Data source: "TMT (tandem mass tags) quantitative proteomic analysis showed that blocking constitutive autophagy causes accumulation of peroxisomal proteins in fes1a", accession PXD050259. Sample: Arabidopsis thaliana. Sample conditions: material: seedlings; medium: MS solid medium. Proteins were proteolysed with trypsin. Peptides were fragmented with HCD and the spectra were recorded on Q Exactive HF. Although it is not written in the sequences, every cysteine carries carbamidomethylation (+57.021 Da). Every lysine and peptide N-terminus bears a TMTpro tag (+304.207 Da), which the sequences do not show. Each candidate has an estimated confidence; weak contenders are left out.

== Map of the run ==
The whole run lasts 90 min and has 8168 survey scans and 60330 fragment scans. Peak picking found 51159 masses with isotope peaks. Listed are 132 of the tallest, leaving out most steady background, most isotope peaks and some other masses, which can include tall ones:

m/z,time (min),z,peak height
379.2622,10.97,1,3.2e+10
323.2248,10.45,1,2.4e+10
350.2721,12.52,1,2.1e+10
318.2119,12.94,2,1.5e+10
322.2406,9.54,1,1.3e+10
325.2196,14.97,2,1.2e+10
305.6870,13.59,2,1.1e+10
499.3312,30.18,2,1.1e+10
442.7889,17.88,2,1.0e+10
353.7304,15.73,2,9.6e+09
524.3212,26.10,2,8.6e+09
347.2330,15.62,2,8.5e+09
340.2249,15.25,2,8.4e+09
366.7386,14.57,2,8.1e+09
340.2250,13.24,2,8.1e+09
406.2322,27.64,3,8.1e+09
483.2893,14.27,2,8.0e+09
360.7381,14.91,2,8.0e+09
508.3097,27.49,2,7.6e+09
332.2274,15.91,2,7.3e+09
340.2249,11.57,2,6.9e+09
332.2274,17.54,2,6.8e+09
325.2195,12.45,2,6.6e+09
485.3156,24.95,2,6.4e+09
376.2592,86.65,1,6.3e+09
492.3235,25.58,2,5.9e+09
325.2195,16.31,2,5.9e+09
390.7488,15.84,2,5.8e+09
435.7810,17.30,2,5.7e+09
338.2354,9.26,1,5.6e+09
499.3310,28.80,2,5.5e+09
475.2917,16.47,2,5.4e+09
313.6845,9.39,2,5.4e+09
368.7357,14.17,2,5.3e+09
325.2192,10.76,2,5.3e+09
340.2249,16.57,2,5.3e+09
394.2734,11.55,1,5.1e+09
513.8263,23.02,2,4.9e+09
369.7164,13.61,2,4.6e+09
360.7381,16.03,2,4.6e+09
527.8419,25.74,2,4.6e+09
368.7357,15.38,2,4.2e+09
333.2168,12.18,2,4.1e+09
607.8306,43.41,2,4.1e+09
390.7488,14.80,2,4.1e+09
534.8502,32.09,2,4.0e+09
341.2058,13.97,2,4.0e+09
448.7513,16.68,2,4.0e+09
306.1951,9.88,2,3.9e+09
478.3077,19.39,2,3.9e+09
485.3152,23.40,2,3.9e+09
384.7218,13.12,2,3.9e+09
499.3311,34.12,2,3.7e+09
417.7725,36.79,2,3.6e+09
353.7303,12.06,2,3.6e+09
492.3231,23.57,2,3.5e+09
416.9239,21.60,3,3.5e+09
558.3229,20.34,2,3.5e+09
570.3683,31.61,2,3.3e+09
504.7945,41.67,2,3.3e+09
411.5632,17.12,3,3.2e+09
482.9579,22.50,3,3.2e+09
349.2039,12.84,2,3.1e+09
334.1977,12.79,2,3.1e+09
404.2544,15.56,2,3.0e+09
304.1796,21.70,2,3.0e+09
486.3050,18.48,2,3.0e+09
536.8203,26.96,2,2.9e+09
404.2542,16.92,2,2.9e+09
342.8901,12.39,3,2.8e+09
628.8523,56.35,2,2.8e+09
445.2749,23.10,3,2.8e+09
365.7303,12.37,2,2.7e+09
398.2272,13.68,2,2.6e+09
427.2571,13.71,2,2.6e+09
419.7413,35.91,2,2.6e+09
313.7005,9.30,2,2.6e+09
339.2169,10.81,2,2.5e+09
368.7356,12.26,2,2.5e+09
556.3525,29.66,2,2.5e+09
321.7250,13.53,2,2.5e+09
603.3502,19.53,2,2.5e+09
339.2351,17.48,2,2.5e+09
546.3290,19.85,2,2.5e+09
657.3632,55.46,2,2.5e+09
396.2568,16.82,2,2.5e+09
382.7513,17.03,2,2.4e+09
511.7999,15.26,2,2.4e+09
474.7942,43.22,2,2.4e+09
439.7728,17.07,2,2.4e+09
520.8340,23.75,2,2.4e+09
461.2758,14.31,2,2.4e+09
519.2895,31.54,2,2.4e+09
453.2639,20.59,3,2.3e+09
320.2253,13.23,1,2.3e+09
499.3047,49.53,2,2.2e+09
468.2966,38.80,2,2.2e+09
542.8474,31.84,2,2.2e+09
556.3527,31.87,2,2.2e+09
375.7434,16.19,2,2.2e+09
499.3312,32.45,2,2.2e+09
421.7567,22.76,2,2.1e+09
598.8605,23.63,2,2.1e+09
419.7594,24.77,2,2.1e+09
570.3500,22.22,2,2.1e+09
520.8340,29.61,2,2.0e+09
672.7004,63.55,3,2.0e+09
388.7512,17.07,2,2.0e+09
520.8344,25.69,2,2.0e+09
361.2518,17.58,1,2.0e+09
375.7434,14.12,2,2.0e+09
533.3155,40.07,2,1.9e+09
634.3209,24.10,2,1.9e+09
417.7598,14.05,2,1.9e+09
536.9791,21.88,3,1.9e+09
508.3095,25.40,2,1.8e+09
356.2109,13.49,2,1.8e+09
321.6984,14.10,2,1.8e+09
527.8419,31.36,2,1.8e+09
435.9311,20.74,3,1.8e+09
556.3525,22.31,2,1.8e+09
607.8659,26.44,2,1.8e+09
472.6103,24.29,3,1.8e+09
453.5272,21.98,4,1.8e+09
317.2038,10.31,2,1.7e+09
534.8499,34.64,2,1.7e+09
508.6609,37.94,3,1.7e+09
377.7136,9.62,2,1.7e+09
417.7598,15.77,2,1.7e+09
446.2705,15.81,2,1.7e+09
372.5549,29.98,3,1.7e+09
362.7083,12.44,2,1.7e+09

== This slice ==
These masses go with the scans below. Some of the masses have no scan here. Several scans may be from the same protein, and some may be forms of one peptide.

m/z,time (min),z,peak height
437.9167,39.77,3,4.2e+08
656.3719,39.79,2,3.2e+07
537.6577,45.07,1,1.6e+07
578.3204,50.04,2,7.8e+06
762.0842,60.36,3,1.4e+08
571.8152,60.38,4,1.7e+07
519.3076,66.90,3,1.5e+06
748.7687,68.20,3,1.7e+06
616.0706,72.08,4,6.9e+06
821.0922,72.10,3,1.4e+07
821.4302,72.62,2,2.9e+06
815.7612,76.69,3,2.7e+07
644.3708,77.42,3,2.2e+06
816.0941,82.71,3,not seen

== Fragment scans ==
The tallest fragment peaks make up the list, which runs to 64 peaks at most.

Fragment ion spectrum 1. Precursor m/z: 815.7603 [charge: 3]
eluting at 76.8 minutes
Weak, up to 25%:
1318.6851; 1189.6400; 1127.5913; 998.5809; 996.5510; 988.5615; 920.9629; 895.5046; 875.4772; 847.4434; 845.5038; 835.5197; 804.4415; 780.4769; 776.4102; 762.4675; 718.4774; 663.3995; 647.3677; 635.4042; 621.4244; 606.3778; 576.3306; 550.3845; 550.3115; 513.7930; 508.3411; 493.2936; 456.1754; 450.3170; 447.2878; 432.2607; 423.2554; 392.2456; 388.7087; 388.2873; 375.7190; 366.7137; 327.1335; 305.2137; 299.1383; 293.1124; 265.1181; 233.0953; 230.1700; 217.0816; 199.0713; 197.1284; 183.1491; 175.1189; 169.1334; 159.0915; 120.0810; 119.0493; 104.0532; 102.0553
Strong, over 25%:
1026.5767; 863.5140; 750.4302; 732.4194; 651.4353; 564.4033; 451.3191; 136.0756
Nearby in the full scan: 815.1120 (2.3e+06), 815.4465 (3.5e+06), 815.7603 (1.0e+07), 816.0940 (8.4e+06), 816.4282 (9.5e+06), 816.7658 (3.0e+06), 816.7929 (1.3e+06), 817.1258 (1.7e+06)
Assignment: STGISLYYEMTDESLK
Conf.: 99%
Also possible: -
Protein: Elongation factor 2 (LOS1, Q9ASR1)
Labelled peaks:
451.3191 → y1
564.4033 → y2
651.4353 → y3
780.4769 → y4
895.5046 → y5
996.5510 → y6
1127.5913 → y7
392.2456 → b1
493.2936 → b2
550.3115 → b3
663.3995 → b4
750.4302 → b5
863.5140 → b6
1026.5767 → b7
1189.6400 → b8
1318.6851 → b9
762.4675 → y4-H2O
732.4194 → b5-H2O
845.5038 → b6-H2O
635.4042 → a4
835.5197 → a6
998.5809 → a7
199.0713 → int. TD-H2O
217.0816 → int. TD
233.0953 → int. MT
265.1181 → int. YE-CO
293.1124 → int. YE
299.1383 → int. YY-CO
327.1335 → int. YY
456.1754 → int. YYE
102.0553 → imm E
104.0532 → imm M
136.0756 → imm Y
305.2137 → intact tag

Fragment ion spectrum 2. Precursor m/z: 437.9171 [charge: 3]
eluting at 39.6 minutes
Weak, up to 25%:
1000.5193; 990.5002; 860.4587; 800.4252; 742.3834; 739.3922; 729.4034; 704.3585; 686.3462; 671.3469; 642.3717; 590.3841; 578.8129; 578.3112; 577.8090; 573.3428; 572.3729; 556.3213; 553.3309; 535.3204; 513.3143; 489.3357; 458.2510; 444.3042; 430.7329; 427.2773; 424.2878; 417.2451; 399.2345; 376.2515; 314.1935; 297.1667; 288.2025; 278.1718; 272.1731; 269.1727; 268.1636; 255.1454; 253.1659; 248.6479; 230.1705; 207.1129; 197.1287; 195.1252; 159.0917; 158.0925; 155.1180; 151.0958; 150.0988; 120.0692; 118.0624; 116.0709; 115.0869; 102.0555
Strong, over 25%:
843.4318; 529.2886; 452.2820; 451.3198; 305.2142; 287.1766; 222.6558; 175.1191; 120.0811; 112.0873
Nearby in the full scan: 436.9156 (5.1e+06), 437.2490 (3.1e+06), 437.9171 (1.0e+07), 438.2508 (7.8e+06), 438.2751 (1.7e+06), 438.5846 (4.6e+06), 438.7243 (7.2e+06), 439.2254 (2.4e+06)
Assignment: FTADELRR
Conf.: 99%
Also possible: -
Protein: Elongation factor 2 (LOS1, Q9ASR1)
Labelled peaks:
175.1191 → y1
444.3042 → y3
222.6558 → y3^2
573.3428 → y4
287.1766 → y4^2
860.4587 → y7
430.7329 → y7^2
452.2820 → b1
553.3309 → b2
739.3922 → b4
158.0925 → y1-NH3
314.1935 → y2-NH3
427.2773 → y3-NH3
556.3213 → y4-NH3
278.1718 → y4-H2O^2
671.3469 → y5-NH3
742.3834 → y6-NH3
843.4318 → y7-NH3
535.3204 → b2-H2O
424.2878 → a1
399.2345 → int. ELR
102.0555 → imm E
112.0873 → imm R-NH3
120.0811 → imm F
305.2142 → intact tag

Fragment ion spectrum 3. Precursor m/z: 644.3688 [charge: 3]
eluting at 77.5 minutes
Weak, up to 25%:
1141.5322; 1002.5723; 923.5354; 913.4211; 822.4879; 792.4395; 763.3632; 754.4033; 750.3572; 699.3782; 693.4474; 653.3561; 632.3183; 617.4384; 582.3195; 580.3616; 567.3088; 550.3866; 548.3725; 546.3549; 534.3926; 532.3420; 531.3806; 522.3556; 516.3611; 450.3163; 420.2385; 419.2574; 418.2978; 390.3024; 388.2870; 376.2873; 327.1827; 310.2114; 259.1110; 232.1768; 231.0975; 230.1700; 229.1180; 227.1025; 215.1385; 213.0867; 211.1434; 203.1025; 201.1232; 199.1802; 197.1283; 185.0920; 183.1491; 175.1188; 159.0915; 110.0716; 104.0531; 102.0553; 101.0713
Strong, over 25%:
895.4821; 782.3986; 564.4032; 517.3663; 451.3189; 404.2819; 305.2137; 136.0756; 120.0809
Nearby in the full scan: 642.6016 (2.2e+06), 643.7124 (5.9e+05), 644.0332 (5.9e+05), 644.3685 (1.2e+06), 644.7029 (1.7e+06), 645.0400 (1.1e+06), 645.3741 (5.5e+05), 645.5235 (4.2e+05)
Assignment: NYAELLTEELK
Conf.: 99%
Also possible: -
Protein: Uncharacterized protein (AXX17_At1g04460, A0A178WJG2)
Labelled peaks:
451.3189 → y1
564.4032 → y2
693.4474 → y3
822.4879 → y4
923.5354 → y5
419.2574 → b1
582.3195 → b2
653.3561 → b3
782.3986 → b4
895.4821 → b5
754.4033 → a4
197.1283 → int. LT-H2O
203.1025 → int. TE-CO
213.0867 → int. TE-H2O
215.1385 → int. LT
231.0975 → int. TE
102.0553 → imm E
136.0756 → imm Y
305.2137 → intact tag

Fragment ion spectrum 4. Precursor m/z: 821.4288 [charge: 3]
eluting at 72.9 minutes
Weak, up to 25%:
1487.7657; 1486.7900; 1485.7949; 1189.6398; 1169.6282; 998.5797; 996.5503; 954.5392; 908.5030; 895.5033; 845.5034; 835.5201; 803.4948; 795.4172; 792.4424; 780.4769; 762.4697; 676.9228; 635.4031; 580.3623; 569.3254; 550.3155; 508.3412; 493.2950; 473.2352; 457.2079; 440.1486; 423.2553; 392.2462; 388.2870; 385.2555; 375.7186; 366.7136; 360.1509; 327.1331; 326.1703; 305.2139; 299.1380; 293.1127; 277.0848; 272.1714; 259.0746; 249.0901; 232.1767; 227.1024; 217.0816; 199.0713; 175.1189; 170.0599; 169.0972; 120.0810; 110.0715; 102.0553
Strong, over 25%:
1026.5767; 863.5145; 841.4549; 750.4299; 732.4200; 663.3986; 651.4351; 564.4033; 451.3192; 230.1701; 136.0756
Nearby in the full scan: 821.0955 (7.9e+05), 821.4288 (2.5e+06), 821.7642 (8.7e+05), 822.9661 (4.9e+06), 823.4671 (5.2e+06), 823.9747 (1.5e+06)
Assignment: STGISLYYEM[Oxidation]TDESLK with an M+1 precursor
Conf.: 99%
Also possible: -
Protein: Elongation factor 2 (LOS1, Q9ASR1)
Labelled peaks:
451.3192 → y1
564.4033 → y2
651.4351 → y3
780.4769 → y4
895.5033 → y5
996.5503 → y6
392.2462 → b1
493.2950 → b2
550.3155 → b3
663.3986 → b4
750.4299 → b5
863.5145 → b6
1026.5767 → b7
1189.6398 → b8
762.4697 → y4-H2O
732.4200 → b5-H2O
845.5034 → b6-H2O
635.4031 → a4
835.5201 → a6
998.5797 → a7
199.0713 → int. TD-H2O
217.0816 → int. TD
249.0901 → int. M[Oxidation]T
259.0746 → int. EM[Oxidation]-H2O
277.0848 → int. EM[Oxidation]
293.1127 → int. YE
299.1380 → int. YY-CO
327.1331 → int. YY
440.1486 → int. YEM[Oxidation]
102.0553 → imm E
136.0756 → imm Y
305.2139 → intact tag

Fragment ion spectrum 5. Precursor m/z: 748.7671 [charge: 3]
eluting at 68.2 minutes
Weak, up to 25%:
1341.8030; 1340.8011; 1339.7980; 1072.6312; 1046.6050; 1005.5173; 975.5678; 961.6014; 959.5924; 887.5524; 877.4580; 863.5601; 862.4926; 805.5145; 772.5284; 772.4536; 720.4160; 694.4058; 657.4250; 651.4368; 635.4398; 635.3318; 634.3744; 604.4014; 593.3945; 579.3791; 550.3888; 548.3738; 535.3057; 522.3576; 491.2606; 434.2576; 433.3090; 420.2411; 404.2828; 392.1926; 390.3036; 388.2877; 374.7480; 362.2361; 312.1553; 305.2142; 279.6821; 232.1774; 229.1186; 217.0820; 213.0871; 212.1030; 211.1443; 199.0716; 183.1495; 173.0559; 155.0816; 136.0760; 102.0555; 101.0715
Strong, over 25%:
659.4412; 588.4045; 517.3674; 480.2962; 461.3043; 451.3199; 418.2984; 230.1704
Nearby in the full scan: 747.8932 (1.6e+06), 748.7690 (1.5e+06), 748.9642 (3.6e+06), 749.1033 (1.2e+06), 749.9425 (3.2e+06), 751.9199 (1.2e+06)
Assignment: no reliable match

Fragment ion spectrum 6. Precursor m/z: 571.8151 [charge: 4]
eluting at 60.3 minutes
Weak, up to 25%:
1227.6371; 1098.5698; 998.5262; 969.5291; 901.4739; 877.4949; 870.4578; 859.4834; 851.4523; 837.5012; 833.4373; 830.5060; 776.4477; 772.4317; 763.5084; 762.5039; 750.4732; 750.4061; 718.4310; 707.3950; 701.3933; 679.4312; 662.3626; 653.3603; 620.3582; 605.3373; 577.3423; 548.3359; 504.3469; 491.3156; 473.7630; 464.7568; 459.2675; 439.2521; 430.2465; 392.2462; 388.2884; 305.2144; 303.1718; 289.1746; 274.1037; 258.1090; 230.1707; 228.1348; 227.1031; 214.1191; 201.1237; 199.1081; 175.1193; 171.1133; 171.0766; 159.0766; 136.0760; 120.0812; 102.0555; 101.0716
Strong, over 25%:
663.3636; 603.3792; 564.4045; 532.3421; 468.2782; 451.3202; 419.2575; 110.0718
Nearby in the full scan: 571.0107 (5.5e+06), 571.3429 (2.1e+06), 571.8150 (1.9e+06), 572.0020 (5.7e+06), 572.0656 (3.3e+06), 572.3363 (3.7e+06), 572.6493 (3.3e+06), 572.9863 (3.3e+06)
Assignment: NIAIGGVQEEVYHPNALR
Conf.: 99%
Also possible: -
Protein: Aquaporin TIP1-2 (TIP1-2, Q41963)
Labelled peaks:
175.1193 → y1
707.3950 → y6
870.4578 → y7
969.5291 → y8
1098.5698 → y9
419.2575 → b1
532.3421 → b2
603.3792 → b3
830.5060 → b6
504.3469 → a2
214.1191 → int. GGV
228.1348 → int. IGG
101.0716 → imm Q
102.0555 → imm E
110.0718 → imm H
136.0760 → imm Y
305.2144 → intact tag
Probably mixed in: SVGDLTSADLK/3 at m/z 572.00, with y1 451.3202, b2 491.3156, b3 548.3359, y2 564.4045, b4 663.3636, y3 679.4312, y4 750.4732, b5 776.4477, y5 837.5012, b6 877.4949

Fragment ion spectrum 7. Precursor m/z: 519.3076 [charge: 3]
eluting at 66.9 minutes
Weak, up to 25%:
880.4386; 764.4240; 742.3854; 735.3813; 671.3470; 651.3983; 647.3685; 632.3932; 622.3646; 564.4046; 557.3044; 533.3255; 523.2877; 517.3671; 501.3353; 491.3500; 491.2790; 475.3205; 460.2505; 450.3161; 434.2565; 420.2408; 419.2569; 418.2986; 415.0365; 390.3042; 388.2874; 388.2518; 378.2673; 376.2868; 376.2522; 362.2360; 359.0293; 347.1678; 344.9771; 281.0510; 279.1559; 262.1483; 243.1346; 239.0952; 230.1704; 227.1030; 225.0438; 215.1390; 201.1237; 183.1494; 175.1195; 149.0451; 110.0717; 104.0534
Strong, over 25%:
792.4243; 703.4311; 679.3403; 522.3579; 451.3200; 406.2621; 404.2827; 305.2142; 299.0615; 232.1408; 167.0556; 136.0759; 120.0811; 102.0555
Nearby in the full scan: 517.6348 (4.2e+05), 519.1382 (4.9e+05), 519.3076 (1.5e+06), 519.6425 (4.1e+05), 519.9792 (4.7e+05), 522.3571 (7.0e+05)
Assignment: ADMGLLEAK
Conf.: 90%
Also possible: -
Protein: Uncharacterized protein (AXX17_At1g04460, A0A178WJG2)
Labelled peaks:
451.3200 → y1
522.3579 → y2
651.3983 → y3
376.2522 → b1
491.2790 → b2
679.3403 → b4
792.4243 → b5
102.0555 → imm E
104.0534 → imm M
305.2142 → intact tag

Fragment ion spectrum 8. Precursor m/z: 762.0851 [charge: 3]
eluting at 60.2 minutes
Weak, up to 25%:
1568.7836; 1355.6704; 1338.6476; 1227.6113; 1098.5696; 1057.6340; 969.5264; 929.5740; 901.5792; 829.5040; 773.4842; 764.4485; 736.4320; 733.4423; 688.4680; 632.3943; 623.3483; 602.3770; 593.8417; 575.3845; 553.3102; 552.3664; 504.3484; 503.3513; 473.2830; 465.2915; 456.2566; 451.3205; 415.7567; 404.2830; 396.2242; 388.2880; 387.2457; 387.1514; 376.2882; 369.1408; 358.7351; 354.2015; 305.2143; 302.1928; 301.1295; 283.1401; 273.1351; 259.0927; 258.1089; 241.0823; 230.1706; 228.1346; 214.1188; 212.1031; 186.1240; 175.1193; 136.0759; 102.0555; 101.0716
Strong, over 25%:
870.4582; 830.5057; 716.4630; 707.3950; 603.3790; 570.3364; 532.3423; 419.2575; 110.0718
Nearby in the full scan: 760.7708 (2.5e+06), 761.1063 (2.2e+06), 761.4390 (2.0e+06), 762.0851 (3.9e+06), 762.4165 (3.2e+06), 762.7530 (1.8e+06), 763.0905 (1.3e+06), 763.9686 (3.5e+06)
Same neutral mass as scan 6, at another charge and at about the same time. Recurring here: that scan's b2, b3, b6, y1, y6, y7, y8 and y9.
Assignment: NIAIGGVQEEVYHPNALR
Conf.: 99%
Also possible: -
Protein: Aquaporin TIP1-2 (TIP1-2, Q41963)
Labelled peaks:
175.1193 → y1
473.2830 → y4
570.3364 → y5
707.3950 → y6
354.2015 → y6^2
870.4582 → y7
969.5264 → y8
1098.5696 → y9
1227.6113 → y10
1355.6704 → y11
1568.7836 → y14
419.2575 → b1
532.3423 → b2
603.3790 → b3
716.4630 → b4
773.4842 → b5
830.5057 → b6
929.5740 → b7
1057.6340 → b8
456.2566 → y4-NH3
553.3102 → y5-NH3
1338.6476 → y11-NH3
504.3484 → a2
575.3845 → a3
688.4680 → a4
901.5792 → a7
212.1031 → int. PN
214.1188 → int. GGV
228.1346 → int. VQ
241.0823 → int. EE-H2O
258.1089 → int. QE
259.0927 → int. EE
273.1351 → int. YH-CO
283.1401 → int. PNA
301.1295 → int. YH
369.1408 → int. QEE-H2O
387.1514 → int. QEE
396.2242 → int. PNAL
101.0716 → imm Q
102.0555 → imm E
110.0718 → imm H
136.0759 → imm Y
305.2143 → intact tag

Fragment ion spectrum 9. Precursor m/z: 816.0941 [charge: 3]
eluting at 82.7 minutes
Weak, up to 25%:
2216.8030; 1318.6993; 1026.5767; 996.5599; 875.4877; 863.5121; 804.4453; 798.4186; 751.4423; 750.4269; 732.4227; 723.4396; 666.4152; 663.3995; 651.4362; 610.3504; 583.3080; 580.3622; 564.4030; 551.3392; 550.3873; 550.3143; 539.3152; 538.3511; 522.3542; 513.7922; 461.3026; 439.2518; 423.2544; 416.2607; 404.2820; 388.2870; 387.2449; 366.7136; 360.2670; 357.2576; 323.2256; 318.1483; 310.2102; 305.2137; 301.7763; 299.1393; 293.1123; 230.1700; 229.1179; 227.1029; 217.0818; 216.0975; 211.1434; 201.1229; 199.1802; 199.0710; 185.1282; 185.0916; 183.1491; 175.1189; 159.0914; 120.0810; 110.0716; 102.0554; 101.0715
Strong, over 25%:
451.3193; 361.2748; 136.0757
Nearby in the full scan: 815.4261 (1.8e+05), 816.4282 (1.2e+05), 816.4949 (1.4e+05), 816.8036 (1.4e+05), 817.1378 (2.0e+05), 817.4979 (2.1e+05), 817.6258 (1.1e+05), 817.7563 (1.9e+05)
Assignment: STGISLYYEMTDESLK with an M+1 precursor
Conf.: 99%
Also possible: -
Protein: Elongation factor 2 (LOS1, Q9ASR1)
Labelled peaks:
451.3193 → y1
564.4030 → y2
651.4362 → y3
996.5599 → y6
550.3143 → b3
663.3995 → b4
750.4269 → b5
863.5121 → b6
1026.5767 → b7
439.2518 → y5-H2O^2
732.4227 → b5-H2O
102.0554 → imm E
136.0757 → imm Y
305.2137 → intact tag

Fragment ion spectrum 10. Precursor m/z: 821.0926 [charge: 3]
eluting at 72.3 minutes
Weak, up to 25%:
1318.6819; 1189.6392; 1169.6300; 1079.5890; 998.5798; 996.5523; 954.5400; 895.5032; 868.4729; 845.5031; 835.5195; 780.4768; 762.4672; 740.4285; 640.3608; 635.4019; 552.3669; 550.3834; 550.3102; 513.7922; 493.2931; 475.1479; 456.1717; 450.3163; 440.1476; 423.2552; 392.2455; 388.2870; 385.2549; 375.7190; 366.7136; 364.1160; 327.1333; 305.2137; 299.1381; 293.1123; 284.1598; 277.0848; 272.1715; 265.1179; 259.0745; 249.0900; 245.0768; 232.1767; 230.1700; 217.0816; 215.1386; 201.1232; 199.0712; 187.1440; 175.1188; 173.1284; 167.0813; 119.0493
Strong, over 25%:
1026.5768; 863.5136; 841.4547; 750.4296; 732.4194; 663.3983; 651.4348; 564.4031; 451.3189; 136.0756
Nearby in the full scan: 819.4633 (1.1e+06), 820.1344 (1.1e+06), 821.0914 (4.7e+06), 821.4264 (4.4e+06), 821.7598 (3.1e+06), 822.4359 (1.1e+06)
Against scan 1, this peptide measures about 16.00 Da heavier. Recurring here: that scan's b8, b9, y1, y2, y3, y4, y5 and y6.
Assignment: STGISLYYEM[Oxidation]TDESLK
Conf.: 99%
Also possible: -
Protein: Elongation factor 2 (LOS1, Q9ASR1)
Labelled peaks:
451.3189 → y1
564.4031 → y2
651.4348 → y3
780.4768 → y4
895.5032 → y5
996.5523 → y6
392.2455 → b1
493.2931 → b2
550.3102 → b3
663.3983 → b4
750.4296 → b5
863.5136 → b6
1026.5768 → b7
1189.6392 → b8
1318.6819 → b9
762.4672 → y4-H2O
1079.5890 → y7-CH4SO
732.4194 → b5-H2O
845.5031 → b6-H2O
635.4019 → a4
835.5195 → a6
998.5798 → a7
173.1284 → int. IS-CO
199.0712 → int. TD-H2O
201.1232 → int. IS
217.0816 → int. TD
245.0768 → int. DE
249.0900 → int. M[Oxidation]T
259.0745 → int. EM[Oxidation]-H2O
265.1179 → int. YE-CO
277.0848 → int. EM[Oxidation]
293.1123 → int. YE
299.1381 → int. YY-CO
327.1333 → int. YY
364.1160 → int. M[Oxidation]TD
440.1476 → int. YEM[Oxidation]
456.1717 → int. YYE
136.0756 → imm Y
305.2137 → intact tag

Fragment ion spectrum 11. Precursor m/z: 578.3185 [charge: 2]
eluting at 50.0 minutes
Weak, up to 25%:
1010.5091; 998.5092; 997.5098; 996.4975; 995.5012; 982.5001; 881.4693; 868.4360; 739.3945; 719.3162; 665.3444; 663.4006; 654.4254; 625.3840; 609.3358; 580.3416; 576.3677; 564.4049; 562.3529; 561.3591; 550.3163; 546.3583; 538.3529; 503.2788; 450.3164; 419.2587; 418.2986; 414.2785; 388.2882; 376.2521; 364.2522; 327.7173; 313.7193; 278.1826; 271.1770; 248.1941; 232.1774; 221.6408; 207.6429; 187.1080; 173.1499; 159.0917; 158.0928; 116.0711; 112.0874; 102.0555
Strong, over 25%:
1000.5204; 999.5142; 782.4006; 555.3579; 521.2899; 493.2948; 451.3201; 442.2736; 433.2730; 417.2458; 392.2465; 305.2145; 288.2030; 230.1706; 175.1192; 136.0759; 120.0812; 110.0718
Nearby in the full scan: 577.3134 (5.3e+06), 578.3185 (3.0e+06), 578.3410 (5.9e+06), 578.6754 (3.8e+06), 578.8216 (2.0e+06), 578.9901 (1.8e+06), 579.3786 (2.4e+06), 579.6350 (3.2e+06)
Relative to scan 2, this peptide measures about 156.11 Da lighter. The peaks in common include that scan's b4 and y1. Moved by the same mass: scan 2's y3 to 288.2030 (y2 here), y4 to 417.2458 (y3 here).
Assignment: FTADELR
Conf.: 85%
Also possible: -
Protein: Elongation factor 2 (LOS1, Q9ASR1)
Labelled peaks:
175.1192 → y1
288.2030 → y2
417.2458 → y3
739.3945 → b4
868.4360 → b5
158.0928 → y1-NH3
271.1770 → y2-NH3
102.0555 → imm E
112.0874 → imm R-NH3
120.0812 → imm F
305.2145 → intact tag
Probably mixed in: QFSDVEVSSK/3 at m/z 578.66, with y1 451.3201, y2 538.3529, b2 580.3416, y3 625.3840, b4 782.4006, b5 881.4693, b6 1010.5091

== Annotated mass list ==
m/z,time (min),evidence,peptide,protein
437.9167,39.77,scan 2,FTADELRR,LOS1
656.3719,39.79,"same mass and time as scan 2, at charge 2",FTADELRR,LOS1
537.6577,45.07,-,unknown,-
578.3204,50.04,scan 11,FTADELR,LOS1
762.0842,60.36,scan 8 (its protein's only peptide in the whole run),NIAIGGVQEEVYHPNALR,TIP1-2 (rests on one peptide)
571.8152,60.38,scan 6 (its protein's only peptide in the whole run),NIAIGGVQEEVYHPNALR,TIP1-2 (rests on one peptide)
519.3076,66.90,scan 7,ADMGLLEAK,Uncharacterized protein (A0A178WJG2)
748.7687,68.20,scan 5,unknown,-
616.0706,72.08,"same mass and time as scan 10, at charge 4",STGISLYYEM[Oxidation]TDESLK,LOS1
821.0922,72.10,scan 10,STGISLYYEM[Oxidation]TDESLK,LOS1
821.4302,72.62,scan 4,STGISLYYEM[Oxidation]TDESLK with an M+1 precursor,LOS1
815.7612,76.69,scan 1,STGISLYYEMTDESLK,LOS1
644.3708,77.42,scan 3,NYAELLTEELK,Uncharacterized protein (A0A178WJG2)
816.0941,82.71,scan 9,STGISLYYEMTDESLK with an M+1 precursor,LOS1

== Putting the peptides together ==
- Scans 1, 2, 4, 9, 10 and 11: 3 peptides of Elongation factor 2 (LOS1, Q9ASR1). These scans cover residues 4-11 and 72-87 of its 843 residues.
- Scans 3 and 7: 2 peptides of Uncharacterized protein (AXX17_At1g04460, A0A178WJG2). These scans cover residues 91-101 and 114-122 of its 190 residues.